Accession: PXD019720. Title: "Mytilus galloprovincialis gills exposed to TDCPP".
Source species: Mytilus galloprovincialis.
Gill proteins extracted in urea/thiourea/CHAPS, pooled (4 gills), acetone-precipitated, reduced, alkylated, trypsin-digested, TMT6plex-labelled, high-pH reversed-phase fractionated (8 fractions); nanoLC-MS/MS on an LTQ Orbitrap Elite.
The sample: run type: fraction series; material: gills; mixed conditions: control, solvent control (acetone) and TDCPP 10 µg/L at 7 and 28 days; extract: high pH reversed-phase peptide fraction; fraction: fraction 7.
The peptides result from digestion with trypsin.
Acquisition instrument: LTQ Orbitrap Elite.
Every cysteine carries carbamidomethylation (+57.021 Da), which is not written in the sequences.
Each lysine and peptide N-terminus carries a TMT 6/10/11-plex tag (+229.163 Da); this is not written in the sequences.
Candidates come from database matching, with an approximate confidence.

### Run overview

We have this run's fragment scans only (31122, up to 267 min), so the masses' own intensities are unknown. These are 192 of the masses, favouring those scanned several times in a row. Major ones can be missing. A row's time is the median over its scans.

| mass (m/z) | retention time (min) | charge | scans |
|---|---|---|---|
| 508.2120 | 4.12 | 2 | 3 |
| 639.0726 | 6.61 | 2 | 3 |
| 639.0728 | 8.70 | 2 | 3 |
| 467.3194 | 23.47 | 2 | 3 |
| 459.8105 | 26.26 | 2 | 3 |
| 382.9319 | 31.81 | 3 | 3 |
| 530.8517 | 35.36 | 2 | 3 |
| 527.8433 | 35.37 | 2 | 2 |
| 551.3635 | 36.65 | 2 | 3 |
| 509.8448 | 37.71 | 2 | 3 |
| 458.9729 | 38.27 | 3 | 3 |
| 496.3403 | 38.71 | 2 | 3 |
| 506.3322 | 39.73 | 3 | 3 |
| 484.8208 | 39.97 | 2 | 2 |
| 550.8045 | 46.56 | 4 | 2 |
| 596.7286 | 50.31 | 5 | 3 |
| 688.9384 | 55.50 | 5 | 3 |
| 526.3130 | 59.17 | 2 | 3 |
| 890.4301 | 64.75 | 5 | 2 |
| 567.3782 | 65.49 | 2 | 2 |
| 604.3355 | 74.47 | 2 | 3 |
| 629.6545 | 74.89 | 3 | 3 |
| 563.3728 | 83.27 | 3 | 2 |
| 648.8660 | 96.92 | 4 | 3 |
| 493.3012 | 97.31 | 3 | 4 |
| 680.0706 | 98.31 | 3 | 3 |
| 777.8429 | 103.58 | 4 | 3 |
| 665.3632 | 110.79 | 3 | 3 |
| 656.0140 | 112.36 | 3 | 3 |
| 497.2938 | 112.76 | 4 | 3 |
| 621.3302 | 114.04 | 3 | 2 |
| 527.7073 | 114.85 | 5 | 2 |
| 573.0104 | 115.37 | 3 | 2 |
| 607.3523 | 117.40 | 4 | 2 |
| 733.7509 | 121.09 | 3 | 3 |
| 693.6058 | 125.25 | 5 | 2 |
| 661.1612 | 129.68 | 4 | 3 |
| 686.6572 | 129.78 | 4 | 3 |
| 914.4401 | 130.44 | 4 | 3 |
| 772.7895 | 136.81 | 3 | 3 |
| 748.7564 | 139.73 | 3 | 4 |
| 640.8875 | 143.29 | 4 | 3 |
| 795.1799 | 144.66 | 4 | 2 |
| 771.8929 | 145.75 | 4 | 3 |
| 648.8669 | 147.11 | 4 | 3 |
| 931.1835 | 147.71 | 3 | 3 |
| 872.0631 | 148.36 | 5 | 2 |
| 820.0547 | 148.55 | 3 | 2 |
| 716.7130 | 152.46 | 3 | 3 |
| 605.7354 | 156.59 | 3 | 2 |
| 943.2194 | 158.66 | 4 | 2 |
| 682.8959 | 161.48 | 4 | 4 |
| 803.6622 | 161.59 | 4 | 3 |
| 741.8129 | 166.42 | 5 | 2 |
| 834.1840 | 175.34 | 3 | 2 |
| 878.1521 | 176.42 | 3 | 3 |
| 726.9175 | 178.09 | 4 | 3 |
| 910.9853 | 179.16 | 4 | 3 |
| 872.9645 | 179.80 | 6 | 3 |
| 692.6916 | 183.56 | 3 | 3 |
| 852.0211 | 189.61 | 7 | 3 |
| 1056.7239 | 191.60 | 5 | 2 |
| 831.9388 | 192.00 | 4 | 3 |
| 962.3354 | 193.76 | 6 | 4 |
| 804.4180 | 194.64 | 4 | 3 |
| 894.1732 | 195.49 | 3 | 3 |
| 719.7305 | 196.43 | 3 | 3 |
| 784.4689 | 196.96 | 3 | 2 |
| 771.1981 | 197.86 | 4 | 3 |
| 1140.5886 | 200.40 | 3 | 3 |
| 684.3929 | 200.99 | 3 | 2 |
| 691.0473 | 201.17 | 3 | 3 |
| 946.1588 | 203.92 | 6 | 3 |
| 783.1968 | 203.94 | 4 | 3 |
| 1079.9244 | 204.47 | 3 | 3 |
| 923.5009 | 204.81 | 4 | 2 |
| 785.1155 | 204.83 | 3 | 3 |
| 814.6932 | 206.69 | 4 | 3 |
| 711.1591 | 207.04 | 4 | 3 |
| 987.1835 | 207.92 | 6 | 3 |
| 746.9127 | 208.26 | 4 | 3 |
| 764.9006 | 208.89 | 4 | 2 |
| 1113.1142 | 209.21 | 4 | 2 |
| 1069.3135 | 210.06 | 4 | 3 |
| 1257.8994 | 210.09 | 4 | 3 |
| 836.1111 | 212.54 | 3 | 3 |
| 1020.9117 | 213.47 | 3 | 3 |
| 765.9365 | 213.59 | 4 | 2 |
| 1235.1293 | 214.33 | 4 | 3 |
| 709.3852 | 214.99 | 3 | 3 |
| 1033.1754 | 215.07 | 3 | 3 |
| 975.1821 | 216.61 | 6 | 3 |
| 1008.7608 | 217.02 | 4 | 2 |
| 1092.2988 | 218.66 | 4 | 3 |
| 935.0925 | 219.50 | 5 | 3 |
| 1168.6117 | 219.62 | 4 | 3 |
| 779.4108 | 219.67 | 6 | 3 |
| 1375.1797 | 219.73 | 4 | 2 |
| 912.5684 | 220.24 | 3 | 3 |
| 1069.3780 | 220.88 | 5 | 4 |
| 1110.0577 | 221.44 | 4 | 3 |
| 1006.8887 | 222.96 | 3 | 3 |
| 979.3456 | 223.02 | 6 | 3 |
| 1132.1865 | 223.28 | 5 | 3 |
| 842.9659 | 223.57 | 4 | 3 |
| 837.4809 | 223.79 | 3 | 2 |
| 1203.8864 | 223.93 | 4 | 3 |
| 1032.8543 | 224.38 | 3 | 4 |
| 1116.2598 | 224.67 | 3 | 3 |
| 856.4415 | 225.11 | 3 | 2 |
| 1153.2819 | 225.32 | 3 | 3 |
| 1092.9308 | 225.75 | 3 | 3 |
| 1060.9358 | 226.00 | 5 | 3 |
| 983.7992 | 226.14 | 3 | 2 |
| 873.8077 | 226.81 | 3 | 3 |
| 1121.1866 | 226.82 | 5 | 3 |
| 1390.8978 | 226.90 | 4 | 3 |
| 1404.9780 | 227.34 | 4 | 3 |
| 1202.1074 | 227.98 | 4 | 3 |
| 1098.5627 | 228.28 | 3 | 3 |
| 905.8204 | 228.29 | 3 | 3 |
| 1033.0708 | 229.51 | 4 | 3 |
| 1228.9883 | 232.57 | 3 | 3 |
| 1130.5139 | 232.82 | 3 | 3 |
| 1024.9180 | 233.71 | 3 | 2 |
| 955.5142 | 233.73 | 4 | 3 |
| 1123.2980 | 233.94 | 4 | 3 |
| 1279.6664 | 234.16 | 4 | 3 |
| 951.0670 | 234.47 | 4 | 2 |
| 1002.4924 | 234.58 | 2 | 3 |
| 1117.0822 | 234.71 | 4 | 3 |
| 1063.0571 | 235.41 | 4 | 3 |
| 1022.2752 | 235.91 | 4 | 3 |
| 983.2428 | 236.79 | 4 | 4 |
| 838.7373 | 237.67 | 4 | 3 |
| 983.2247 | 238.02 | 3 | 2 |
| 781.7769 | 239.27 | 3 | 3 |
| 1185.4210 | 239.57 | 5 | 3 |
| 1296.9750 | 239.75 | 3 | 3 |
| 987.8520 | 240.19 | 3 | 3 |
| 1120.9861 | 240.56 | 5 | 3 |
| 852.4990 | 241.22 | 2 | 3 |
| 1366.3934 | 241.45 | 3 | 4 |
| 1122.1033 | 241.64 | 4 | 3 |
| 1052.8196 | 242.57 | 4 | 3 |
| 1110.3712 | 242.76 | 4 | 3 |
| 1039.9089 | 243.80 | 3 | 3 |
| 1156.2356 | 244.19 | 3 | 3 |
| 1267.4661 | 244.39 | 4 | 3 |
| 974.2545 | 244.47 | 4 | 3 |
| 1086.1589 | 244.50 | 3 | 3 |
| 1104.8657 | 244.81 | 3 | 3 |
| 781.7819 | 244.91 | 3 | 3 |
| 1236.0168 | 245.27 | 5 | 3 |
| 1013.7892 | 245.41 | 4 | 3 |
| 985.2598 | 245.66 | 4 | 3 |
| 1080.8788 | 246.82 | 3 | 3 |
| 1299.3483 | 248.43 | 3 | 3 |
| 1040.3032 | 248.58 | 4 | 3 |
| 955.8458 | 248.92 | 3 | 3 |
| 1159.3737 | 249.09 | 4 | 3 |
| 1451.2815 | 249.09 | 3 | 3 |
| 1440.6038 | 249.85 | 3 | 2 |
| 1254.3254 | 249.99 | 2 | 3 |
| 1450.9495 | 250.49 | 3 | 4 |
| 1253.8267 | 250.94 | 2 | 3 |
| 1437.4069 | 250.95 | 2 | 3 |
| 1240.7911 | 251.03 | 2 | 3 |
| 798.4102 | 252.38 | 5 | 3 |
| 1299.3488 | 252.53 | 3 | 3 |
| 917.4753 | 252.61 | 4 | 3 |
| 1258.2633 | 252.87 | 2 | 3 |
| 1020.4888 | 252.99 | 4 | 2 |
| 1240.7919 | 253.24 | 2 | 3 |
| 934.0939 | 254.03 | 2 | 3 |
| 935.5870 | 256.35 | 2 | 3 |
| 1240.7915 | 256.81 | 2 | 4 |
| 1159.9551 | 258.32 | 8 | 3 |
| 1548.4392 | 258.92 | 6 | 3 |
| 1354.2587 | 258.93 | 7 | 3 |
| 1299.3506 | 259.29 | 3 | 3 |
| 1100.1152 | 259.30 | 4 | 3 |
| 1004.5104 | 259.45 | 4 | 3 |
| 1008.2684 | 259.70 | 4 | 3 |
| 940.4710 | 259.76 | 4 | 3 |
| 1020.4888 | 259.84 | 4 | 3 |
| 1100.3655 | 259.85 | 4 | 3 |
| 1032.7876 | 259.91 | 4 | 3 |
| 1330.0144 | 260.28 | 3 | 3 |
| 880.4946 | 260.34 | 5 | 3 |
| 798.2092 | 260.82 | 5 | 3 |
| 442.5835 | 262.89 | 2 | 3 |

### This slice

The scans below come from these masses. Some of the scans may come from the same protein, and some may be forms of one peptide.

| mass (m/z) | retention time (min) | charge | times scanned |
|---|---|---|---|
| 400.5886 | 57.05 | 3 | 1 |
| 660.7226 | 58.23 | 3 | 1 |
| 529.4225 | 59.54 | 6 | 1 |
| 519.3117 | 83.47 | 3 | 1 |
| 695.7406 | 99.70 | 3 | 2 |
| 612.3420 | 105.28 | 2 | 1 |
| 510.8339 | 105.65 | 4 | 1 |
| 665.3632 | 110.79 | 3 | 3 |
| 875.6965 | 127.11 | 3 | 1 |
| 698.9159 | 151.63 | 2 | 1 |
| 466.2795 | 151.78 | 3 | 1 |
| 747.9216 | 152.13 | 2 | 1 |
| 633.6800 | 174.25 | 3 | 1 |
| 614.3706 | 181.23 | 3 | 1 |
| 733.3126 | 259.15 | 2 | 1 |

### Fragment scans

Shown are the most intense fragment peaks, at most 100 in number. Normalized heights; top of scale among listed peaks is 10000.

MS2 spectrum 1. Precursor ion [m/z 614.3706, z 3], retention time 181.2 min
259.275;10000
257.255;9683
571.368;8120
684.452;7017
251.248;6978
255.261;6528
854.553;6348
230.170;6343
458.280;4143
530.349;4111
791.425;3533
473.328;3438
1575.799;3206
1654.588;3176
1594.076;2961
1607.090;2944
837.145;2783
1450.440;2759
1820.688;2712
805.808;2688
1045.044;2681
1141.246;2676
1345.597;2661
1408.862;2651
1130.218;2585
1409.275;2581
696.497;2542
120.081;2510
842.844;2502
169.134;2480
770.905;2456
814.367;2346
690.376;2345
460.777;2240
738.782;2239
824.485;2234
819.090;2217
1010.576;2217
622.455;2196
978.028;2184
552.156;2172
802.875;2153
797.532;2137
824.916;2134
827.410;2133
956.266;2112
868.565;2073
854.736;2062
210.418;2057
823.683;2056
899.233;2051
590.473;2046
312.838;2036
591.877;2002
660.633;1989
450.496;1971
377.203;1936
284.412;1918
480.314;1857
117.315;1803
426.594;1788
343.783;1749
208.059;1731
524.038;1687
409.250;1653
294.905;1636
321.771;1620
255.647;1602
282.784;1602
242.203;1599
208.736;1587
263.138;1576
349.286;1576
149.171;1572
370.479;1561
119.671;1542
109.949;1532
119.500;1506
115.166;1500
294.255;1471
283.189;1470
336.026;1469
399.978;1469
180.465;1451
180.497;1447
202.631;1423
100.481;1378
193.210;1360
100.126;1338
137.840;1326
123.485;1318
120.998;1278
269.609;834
Fragment matches:
473.328: y2
530.349: y3
690.376: y4
791.425: y5
458.280: b2
571.368: b3
684.452: b4
797.532: b5
854.553: b6
230.170: cleaved tag
Rank 1: IDIILGPVTCGPK
Reliability: 99%
Competing matches: none
Protein: Fibrillin 1 (MGAL_10B052405, A0A8B6FCU4)

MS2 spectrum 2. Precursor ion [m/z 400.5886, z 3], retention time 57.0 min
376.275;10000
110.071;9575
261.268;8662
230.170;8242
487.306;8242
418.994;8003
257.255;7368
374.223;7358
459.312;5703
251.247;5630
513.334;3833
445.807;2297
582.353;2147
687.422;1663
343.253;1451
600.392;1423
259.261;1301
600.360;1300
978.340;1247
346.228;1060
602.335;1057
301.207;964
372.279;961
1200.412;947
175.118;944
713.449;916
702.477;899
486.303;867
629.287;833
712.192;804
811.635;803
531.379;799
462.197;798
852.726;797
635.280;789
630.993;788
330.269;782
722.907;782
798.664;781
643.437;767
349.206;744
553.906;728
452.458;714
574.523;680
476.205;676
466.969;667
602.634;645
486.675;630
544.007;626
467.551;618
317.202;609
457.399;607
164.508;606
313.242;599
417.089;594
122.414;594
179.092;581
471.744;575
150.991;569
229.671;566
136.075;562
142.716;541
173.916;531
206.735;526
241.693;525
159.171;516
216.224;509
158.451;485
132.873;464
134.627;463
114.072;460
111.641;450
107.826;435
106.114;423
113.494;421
Fragment matches:
376.275: y1
513.334: y2
600.360: y3
713.449: y4
317.202: b1
374.223: b2
487.306: b3
600.392: b4
687.422: b5
582.353: y3-H2O
346.228: a2
459.312: a3
110.071: H immonium
230.170: cleaved tag
Rank 1: SGILSHK
Reliability: 99%
Competing matches: none
Protein: Valacyclovir hydrolase (MGAL_10B057129, A0A8B6FH65)

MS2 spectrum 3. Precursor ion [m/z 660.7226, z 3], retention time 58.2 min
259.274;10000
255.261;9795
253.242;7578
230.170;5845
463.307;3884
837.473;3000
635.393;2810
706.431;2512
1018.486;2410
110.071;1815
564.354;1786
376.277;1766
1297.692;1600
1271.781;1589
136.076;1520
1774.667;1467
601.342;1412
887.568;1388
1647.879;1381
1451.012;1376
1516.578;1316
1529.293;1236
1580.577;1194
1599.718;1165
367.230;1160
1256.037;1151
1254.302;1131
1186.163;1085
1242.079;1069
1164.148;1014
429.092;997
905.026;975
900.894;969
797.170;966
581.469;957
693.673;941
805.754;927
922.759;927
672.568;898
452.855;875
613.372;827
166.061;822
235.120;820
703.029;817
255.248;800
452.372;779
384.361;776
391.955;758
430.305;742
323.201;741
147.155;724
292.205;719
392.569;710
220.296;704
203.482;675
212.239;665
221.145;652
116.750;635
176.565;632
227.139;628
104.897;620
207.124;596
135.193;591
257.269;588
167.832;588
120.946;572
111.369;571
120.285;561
Fragment matches:
376.277: y1
463.307: y2
564.354: y3
635.393: y4
706.431: y5
837.473: y6
887.568: b4
230.170: cleaved tag
Rank 1: KVSNQQMAATSK
Reliability: 98%
Competing matches: none
Protein: Cilia- and flagella-associated protein 157 (MGAL_10B019205, A0A8B6DUC5)

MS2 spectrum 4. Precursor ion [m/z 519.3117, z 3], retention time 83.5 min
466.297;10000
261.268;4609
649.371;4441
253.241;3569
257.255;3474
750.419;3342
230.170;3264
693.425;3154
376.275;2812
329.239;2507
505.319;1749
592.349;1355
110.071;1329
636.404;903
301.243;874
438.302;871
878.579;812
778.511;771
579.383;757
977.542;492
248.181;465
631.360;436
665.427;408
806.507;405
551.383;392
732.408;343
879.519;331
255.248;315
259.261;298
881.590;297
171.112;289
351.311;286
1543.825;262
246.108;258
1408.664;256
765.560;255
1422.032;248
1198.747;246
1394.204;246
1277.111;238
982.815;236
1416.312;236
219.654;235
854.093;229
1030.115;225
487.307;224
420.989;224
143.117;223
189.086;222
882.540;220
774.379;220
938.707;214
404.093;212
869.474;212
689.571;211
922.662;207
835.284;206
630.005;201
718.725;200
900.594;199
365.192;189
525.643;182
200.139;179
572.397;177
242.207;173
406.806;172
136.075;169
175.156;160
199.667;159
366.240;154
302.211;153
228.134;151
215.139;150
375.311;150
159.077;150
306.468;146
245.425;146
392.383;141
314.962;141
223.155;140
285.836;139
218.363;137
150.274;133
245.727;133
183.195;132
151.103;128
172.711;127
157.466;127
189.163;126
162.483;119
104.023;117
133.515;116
Fragment matches:
376.275: y1
505.319: y2
592.349: y3
649.371: y4
750.419: y5
977.542: y8
329.239: b1
466.297: b2
579.383: b3
636.404: b4
693.425: b5
806.507: b6
487.307: y2-H2O
631.360: y4-H2O
732.408: y5-H2O
301.243: a1
438.302: a2
551.383: a3
665.427: a5
778.511: a6
143.117: int. IG-CO
159.077: int. TG
171.112: int. IG
215.139: int. LT
228.134: int. IGG
246.108: int. TGS
365.192: int. HIGG
110.071: H immonium
230.170: cleaved tag
Rank 1: VHIGGLTGSEK
Reliability: 99%
Competing matches: none
Protein: Fibrillin 1 (MGAL_10B052405, A0A8B6FCU4)

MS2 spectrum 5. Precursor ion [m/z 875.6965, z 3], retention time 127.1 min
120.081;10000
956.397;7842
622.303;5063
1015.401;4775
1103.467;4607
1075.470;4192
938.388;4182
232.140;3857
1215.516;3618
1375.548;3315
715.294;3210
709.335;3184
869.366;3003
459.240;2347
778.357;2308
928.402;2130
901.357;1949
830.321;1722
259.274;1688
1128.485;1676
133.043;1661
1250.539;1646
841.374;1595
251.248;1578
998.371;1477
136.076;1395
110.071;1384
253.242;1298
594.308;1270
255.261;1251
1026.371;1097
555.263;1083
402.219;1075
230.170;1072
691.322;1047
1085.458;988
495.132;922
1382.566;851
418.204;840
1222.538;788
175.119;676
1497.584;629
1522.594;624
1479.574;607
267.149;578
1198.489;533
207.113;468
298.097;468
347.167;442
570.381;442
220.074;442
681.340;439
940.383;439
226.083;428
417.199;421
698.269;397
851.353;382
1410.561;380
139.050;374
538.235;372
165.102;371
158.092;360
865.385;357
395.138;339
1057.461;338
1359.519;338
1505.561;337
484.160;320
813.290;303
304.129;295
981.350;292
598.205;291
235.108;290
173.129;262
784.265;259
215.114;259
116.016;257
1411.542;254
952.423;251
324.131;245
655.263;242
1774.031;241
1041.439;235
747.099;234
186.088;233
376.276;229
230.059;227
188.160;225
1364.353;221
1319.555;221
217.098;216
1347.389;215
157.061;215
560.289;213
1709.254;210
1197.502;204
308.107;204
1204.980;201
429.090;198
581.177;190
Fragment matches:
175.119: y1
232.140: y2
347.167: y3
418.204: y4
555.263: y5
715.294: y6
830.321: y7
901.357: y8
1015.401: y9
1128.485: y10
1215.516: y11
1375.548: y12
402.219: b2
459.240: b3
622.303: b4
709.335: b5
869.366: b6
956.397: b7
1103.467: b8
1250.539: b9
1410.561: b10
1497.584: b11
158.092: y1-NH3
215.114: y2-NH3
538.235: y5-NH3
698.269: y6-NH3
813.290: y7-NH3
998.371: y9-NH3
1197.502: y11-H2O
1198.489: y11-NH3
691.322: b5-H2O
851.353: b6-H2O
938.388: b7-H2O
1085.458: b8-H2O
1479.574: b11-H2O
594.308: a4
681.340: a5
841.374: a6
928.402: a7
1075.470: a8
1222.538: a9
1382.566: a10
186.088: int. NA
207.113: int. SF-CO
217.098: int. SF-H2O
235.108: int. SF
298.097: int. CH
308.107: int. FC
324.131: int. HAD
395.138: int. CSF
484.160: int. ADCH
110.071: H immonium
120.081: F immonium
133.043: C(cam) immonium
136.076: Y immonium
230.170: cleaved tag
Rank 1: GDGYSCSFFCSINADCHADGR
Reliability: 99%
Competing matches: none
Protein: Fibrillin 1 (MGAL_10B052405, A0A8B6FCU4)

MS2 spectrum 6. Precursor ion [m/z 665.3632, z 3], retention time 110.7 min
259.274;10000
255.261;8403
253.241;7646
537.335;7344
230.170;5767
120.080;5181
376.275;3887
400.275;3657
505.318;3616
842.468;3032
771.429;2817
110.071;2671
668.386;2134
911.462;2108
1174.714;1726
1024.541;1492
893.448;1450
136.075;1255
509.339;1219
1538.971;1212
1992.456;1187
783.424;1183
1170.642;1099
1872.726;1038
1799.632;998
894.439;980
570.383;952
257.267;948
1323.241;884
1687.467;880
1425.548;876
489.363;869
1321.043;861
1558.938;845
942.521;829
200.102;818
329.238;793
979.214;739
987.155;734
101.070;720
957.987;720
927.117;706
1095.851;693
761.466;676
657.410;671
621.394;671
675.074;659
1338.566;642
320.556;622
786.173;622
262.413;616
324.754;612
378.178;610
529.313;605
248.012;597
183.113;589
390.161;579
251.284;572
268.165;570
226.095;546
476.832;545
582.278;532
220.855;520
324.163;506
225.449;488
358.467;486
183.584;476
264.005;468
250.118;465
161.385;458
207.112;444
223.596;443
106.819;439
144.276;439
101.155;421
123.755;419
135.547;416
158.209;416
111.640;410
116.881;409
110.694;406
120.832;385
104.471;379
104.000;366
Fragment matches:
376.275: y1
505.318: y2
668.386: y3
911.462: y5
1024.541: y6
329.238: b1
400.275: b2
537.335: b3
771.429: b5
842.468: b6
893.448: y5-H2O
894.439: y5-NH3
509.339: a3
101.070: Q immonium
110.071: H immonium
120.080: F immonium
136.075: Y immonium
230.170: cleaved tag
Rank 1: VAHFSAQLENYEK
Reliability: 99%
Competing matches: none
Protein: Alpha-soluble NSF attachment protein (MGAL_10B080454, A0A8B6BFS9)

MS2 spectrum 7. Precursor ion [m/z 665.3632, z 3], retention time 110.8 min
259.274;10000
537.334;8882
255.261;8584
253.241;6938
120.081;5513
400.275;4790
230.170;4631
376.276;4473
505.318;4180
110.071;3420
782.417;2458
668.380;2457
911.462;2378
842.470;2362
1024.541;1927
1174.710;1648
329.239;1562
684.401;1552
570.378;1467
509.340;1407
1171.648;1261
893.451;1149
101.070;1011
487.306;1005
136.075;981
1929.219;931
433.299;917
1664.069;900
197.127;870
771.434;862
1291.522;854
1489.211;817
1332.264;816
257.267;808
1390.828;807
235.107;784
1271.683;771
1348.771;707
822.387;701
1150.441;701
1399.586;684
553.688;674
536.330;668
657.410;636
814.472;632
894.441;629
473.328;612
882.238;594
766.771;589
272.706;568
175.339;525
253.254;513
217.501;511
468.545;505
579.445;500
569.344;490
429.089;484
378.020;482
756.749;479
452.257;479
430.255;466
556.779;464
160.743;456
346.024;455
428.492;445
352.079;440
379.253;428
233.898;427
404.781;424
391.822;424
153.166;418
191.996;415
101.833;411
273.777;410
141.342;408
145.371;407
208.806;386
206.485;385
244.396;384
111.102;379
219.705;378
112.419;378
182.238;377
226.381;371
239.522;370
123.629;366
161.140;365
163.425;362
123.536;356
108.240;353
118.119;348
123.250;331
The same precursor as scan 6 and at about the same time. The peaks in common include that scan's b3, b5, b6, y1, y2, y3, y5 and y6.
Fragment matches:
376.276: y1
505.318: y2
668.380: y3
782.417: y4
911.462: y5
1024.541: y6
329.239: b1
400.275: b2
537.334: b3
684.401: b4
771.434: b5
842.470: b6
487.306: y2-H2O
893.451: y5-H2O
894.441: y5-NH3
509.340: a3
814.472: a6
235.107: int. FS
101.070: Q immonium
110.071: H immonium
120.081: F immonium
136.075: Y immonium
230.170: cleaved tag
Rank 1: VAHFSAQLENYEK
Reliability: 99%
Competing matches: none
Protein: Alpha-soluble NSF attachment protein (MGAL_10B080454, A0A8B6BFS9)

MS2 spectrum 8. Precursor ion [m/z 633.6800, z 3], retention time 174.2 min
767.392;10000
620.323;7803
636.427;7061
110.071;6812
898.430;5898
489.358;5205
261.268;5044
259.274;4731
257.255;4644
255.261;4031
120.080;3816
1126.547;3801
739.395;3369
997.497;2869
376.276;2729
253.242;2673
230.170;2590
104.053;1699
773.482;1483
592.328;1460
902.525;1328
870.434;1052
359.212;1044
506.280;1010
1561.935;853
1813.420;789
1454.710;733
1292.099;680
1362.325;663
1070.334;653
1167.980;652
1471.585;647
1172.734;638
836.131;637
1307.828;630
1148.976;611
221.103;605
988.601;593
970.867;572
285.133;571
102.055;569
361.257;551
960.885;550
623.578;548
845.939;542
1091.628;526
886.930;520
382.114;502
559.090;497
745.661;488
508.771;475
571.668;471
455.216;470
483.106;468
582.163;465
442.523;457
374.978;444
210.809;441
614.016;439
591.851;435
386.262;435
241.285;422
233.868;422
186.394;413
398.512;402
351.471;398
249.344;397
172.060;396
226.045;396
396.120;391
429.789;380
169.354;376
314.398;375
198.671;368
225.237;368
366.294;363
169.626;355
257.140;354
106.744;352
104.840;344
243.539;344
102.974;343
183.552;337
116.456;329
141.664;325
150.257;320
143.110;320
Fragment matches:
376.276: y1
489.358: y2
636.427: y3
773.482: y4
902.525: y5
359.212: b1
506.280: b2
620.323: b3
767.392: b4
898.430: b5
997.497: b6
1126.547: b7
592.328: a3
739.395: a4
870.434: a5
257.140: int. HF-CO
285.133: int. HF
102.055: E immonium
104.053: M immonium
110.071: H immonium
120.080: F immonium
230.170: cleaved tag
Rank 1: EFNFMVEHFLK
Reliability: 99%
Competing matches: none
Protein: Valacyclovir hydrolase (MGAL_10B057129, A0A8B6FH65)

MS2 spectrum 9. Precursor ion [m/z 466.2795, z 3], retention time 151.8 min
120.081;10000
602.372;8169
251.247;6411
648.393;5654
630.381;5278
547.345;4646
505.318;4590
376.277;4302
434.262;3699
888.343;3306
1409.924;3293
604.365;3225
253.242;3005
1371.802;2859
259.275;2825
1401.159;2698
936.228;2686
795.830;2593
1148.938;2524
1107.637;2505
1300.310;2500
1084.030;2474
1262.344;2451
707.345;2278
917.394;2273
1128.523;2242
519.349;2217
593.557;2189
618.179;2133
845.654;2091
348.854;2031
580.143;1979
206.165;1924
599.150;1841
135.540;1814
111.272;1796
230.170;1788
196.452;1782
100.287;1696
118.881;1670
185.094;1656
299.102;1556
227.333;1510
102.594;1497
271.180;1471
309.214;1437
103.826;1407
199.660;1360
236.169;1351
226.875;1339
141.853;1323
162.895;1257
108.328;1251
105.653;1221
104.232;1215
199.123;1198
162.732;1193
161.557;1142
Fragment matches:
376.277: y1
505.318: y2
602.372: y3
434.262: b2
547.345: b3
648.393: b4
630.381: b4-H2O
519.349: a3
120.081: F immonium
230.170: cleaved tag
Rank 1: FGLTFPEK
Reliability: 99%
Competing matches: none
Protein: EF-hand domain-containing protein (MGAL_10B024409, A0A8B6CN84)

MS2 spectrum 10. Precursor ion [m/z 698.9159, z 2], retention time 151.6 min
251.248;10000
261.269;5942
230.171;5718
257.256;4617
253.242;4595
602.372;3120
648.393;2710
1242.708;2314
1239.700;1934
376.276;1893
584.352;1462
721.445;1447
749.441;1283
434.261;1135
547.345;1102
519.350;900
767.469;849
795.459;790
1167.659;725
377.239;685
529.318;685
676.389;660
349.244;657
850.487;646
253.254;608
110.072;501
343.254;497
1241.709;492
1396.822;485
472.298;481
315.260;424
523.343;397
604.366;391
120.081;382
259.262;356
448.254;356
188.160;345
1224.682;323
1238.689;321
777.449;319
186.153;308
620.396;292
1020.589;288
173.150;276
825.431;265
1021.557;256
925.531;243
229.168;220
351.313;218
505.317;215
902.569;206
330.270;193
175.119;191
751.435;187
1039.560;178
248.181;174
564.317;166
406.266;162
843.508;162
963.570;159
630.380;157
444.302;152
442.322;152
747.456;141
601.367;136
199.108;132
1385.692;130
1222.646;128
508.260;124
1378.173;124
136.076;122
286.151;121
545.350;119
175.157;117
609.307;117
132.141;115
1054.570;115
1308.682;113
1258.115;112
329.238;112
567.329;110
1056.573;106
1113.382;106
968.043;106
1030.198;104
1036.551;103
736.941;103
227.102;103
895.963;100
Same neutral mass as scan 9, in a different charge state and at about the same time. Shared peaks include that scan's b2, b3, b4, y1, y2 and y3.
Fragment matches:
376.276: y1
505.317: y2
602.372: y3
749.441: y4
850.487: y5
963.570: y6
1020.589: y7
377.239: b1
434.261: b2
547.345: b3
648.393: b4
795.459: b5
1021.557: b7
630.380: b4-H2O
777.449: b5-H2O
349.244: a1
406.266: a2
519.350: a3
620.396: a4
767.469: a5
1396.822: parent
120.081: F immonium
230.171: cleaved tag
Rank 1: FGLTFPEK
Reliability: 99%
Competing matches: none
Protein: EF-hand domain-containing protein (MGAL_10B024409, A0A8B6CN84)

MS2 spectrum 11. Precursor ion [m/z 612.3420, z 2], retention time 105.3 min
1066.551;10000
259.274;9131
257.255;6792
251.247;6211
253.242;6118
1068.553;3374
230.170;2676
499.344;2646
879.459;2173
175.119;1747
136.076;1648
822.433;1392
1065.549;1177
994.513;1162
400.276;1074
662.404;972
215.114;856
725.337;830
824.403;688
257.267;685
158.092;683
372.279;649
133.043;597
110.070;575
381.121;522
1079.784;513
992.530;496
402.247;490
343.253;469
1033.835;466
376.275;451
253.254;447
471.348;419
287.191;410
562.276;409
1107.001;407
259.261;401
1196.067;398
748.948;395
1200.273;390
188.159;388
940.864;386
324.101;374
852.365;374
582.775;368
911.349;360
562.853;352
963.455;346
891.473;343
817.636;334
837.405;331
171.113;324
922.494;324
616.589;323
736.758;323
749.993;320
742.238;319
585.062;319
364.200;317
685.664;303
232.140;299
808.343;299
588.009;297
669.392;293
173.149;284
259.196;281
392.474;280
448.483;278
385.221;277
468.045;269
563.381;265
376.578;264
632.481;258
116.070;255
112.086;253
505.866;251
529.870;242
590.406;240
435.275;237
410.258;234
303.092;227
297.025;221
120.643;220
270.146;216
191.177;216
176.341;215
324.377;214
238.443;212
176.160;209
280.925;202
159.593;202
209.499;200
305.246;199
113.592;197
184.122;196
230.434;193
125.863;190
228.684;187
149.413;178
Fragment matches:
175.119: y1
232.140: y2
402.247: y4
562.276: y5
725.337: y6
824.403: y7
287.191: b1
400.276: b2
499.344: b3
662.404: b4
822.433: b5
879.459: b6
992.530: b7
158.092: y1-NH3
215.114: y2-NH3
385.221: y4-NH3
259.196: a1
372.279: a2
471.348: a3
381.121: int. YCG
112.086: R-NH3 immonium
133.043: C(cam) immonium
136.076: Y immonium
230.170: cleaved tag
Rank 1: GLVYCGLGR
Reliability: 99%
Competing matches: none
Protein: PNPLA domain-containing protein (MGAL_10B089083, A0A8B6FL44)

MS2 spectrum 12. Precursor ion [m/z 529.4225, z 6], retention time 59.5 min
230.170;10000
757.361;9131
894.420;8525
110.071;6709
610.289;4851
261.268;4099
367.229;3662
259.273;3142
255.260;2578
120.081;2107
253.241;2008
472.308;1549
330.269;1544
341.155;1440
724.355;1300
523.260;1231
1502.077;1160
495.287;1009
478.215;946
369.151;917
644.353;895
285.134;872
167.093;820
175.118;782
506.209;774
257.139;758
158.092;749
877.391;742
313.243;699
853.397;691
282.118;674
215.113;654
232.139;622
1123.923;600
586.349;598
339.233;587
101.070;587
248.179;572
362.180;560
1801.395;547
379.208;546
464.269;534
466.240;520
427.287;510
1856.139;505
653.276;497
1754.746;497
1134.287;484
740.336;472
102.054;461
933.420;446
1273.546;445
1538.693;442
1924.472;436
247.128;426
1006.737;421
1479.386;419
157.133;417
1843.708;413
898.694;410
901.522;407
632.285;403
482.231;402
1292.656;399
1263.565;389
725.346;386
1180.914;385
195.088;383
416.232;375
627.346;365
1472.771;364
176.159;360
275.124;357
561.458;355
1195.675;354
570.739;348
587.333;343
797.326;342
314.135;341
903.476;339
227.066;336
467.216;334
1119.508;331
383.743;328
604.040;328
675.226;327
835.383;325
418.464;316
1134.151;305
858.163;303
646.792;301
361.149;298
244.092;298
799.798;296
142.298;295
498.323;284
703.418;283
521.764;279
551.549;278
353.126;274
Fragment matches:
175.118: y1
232.139: y2
379.208: y3
466.240: y4
523.260: y5
610.289: y6
757.361: y7
894.420: y8
367.229: b1
495.287: b2
724.355: b4
853.397: b5
570.739: b8++
158.092: y1-NH3
215.113: y2-NH3
362.180: y3-NH3
740.336: y7-NH3
877.391: y8-NH3
835.383: b5-H2O
339.233: a1
167.093: int. GH-CO
195.088: int. GH
244.092: int. QD
247.128: int. HH-CO
257.139: int. HF-CO
275.124: int. HH
282.118: int. SGH
285.134: int. HF
369.151: int. SSGH
472.308: int. NK
586.349: int. NKN
587.333: int. DNK
644.353: int. GDNK
101.070: Q immonium
102.054: E immonium
110.071: H immonium
120.081: F immonium
230.170: cleaved tag
Rank 1: HQDNEDGDNKNALSSGHHFSGSFGR
Reliability: 99%
Competing matches: none
Protein: Apextrin C-terminal domain-containing protein (MGAL_10B026679, A0A8B6EPD9)

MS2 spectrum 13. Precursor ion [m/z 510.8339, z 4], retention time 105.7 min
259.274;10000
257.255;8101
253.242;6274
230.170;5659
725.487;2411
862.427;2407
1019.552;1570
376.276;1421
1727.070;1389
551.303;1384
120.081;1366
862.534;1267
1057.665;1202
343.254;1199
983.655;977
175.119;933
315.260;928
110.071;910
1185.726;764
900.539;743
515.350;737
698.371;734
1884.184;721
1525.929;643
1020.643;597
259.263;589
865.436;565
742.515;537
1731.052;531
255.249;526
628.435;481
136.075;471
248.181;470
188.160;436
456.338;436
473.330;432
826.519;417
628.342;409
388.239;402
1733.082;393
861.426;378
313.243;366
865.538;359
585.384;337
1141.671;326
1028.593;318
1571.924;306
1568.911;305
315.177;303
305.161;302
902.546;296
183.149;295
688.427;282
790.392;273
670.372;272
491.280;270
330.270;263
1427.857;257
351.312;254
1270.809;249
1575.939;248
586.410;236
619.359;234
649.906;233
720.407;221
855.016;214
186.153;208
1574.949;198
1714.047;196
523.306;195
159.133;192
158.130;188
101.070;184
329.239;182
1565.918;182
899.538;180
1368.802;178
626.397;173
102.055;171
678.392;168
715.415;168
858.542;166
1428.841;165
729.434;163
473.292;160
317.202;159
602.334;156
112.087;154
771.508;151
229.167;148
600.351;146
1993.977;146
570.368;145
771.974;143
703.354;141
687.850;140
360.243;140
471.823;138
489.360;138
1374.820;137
Fragment matches:
376.276: y1
742.515: y4
983.655: y6
343.254: b1
456.338: b2
585.384: b3
471.823: b4++
1057.665: b5
1185.726: b6
649.906: b7++
515.350: y2-NH3
628.435: y3-NH3
725.487: y4-NH3
315.260: a1
101.070: Q immonium
102.055: E immonium
112.087: R-NH3 immonium
230.170: cleaved tag
Rank 1: IIEKDQLPIRK
Reliability: 99%
Competing matches: none
Protein: Fibrillin 1 (MGAL_10B052405, A0A8B6FCU4)

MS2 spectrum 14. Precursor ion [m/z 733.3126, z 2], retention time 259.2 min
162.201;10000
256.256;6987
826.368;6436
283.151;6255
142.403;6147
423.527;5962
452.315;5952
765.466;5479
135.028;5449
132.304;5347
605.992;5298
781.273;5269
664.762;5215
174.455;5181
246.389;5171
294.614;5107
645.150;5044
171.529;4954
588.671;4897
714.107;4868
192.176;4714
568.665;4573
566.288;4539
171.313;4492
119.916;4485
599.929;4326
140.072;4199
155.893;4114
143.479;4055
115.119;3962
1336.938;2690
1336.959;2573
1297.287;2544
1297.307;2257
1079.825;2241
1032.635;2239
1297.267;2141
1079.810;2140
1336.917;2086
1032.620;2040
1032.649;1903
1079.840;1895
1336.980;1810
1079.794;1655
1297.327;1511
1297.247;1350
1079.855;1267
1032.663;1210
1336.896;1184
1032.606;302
Fragment matches: none made
Rank 1: no confident match

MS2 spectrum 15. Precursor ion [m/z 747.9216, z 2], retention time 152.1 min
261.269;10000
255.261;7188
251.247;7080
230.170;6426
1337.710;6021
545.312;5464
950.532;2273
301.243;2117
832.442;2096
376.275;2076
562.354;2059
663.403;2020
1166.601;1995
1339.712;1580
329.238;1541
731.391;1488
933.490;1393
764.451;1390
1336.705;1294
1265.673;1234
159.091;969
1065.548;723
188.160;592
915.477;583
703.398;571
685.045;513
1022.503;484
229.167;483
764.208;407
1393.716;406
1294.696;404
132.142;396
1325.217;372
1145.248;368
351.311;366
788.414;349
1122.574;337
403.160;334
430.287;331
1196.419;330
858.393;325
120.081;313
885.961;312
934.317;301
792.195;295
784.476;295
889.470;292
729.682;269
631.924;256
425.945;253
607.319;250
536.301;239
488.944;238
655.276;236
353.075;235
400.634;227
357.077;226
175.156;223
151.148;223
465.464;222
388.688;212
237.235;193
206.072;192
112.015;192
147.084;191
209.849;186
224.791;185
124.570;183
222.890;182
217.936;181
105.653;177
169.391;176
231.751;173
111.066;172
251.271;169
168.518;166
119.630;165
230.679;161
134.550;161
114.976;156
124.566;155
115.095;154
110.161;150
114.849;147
Fragment matches:
376.275: y1
562.354: y2
663.403: y3
764.451: y4
950.532: y5
1065.548: y6
1166.601: y7
329.238: b1
430.287: b2
545.312: b3
731.391: b4
832.442: b5
933.490: b6
915.477: b6-H2O
301.243: a1
703.398: a4
403.160: int. TDW
159.091: W immonium
230.170: cleaved tag
Rank 1: VTDWTTWK
Reliability: 99%
Competing matches: none
Protein: Apextrin C-terminal domain-containing protein (MGAL_10B026679, A0A8B6EPD9)

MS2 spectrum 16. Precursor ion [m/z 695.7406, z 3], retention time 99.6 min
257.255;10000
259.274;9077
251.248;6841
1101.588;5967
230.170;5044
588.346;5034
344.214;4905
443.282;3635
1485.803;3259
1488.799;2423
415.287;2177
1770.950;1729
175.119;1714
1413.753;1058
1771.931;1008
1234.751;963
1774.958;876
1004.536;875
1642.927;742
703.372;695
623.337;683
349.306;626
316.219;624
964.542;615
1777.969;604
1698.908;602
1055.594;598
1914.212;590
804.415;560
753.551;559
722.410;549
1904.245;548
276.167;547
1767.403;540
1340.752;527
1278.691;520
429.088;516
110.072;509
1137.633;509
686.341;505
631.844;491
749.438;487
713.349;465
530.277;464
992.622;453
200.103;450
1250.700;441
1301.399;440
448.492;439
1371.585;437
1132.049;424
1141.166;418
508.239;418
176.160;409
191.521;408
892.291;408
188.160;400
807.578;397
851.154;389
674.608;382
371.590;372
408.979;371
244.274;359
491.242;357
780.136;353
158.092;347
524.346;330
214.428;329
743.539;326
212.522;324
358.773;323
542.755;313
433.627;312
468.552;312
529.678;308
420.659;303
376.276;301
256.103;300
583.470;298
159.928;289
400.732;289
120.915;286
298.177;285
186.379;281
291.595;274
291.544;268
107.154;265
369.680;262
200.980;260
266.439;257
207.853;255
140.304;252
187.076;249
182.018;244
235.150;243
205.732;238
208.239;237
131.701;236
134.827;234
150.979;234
Fragment matches:
175.119: y1
276.167: y2
588.346: y5
703.372: y6
804.415: y7
1004.536: y9
1101.588: y10
1642.927: y13
344.214: b1
443.282: b2
749.438: b10++
158.092: y1-NH3
686.341: y6-NH3
316.219: a1
415.287: a2
298.177: int. PSL
230.170: cleaved tag
Rank 1: NVPSKPSLTDAQITR
Reliability: 99%
Competing matches: none
Protein: PNPLA domain-containing protein (MGAL_10B089083, A0A8B6FL44)

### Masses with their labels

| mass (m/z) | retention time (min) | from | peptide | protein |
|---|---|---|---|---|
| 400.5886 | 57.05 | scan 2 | SGILSHK | Valacyclovir hydrolase (A0A8B6FH65) |
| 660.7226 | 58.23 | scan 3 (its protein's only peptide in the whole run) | KVSNQQMAATSK | Cilia- and flagella-associated protein 157 (A0A8B6DUC5) (rests on one peptide) |
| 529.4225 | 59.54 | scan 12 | HQDNEDGDNKNALSSGHHFSGSFGR | Apextrin C-terminal domain-containing protein (A0A8B6EPD9) |
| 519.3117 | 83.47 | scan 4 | VHIGGLTGSEK | Fibrillin 1 (A0A8B6FCU4) |
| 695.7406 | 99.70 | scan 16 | NVPSKPSLTDAQITR | PNPLA domain-containing protein (A0A8B6FL44) |
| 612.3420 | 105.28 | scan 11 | GLVYCGLGR | PNPLA domain-containing protein (A0A8B6FL44) |
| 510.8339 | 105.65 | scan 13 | IIEKDQLPIRK | Fibrillin 1 (A0A8B6FCU4) |
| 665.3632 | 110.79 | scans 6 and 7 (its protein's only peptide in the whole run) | VAHFSAQLENYEK | Alpha-soluble NSF attachment protein (A0A8B6BFS9) (rests on one peptide) |
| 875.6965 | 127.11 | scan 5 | GDGYSCSFFCSINADCHADGR | Fibrillin 1 (A0A8B6FCU4) |
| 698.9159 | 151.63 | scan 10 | FGLTFPEK | EF-hand domain-containing protein (A0A8B6CN84) |
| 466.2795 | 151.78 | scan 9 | FGLTFPEK | EF-hand domain-containing protein (A0A8B6CN84) |
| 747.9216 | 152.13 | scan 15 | VTDWTTWK | Apextrin C-terminal domain-containing protein (A0A8B6EPD9) |
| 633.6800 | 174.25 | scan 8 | EFNFMVEHFLK | Valacyclovir hydrolase (A0A8B6FH65) |
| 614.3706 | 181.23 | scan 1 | IDIILGPVTCGPK | Fibrillin 1 (A0A8B6FCU4) |
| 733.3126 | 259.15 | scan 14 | unknown | - |

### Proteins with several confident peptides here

- Scans 1, 4, 5 and 13: 4 peptides of Fibrillin 1 (MGAL_10B052405, A0A8B6FCU4). These scans cover residues 276-296 and 515-549 of its 641 residues.
- Scans 2 and 8: 2 peptides of Valacyclovir hydrolase (MGAL_10B057129, A0A8B6FH65). These scans cover residues 80-86 and 324-334 of its 336 residues.
- Scans 11 and 16: 2 peptides of PNPLA domain-containing protein (MGAL_10B089083, A0A8B6FL44). These scans cover residues 86-94 and 425-439 of its 443 residues.
- Scans 12 and 15: 2 peptides of Apextrin C-terminal domain-containing protein (MGAL_10B026679, A0A8B6EPD9). These scans cover residues 44-68 and 83-90 of its 223 residues.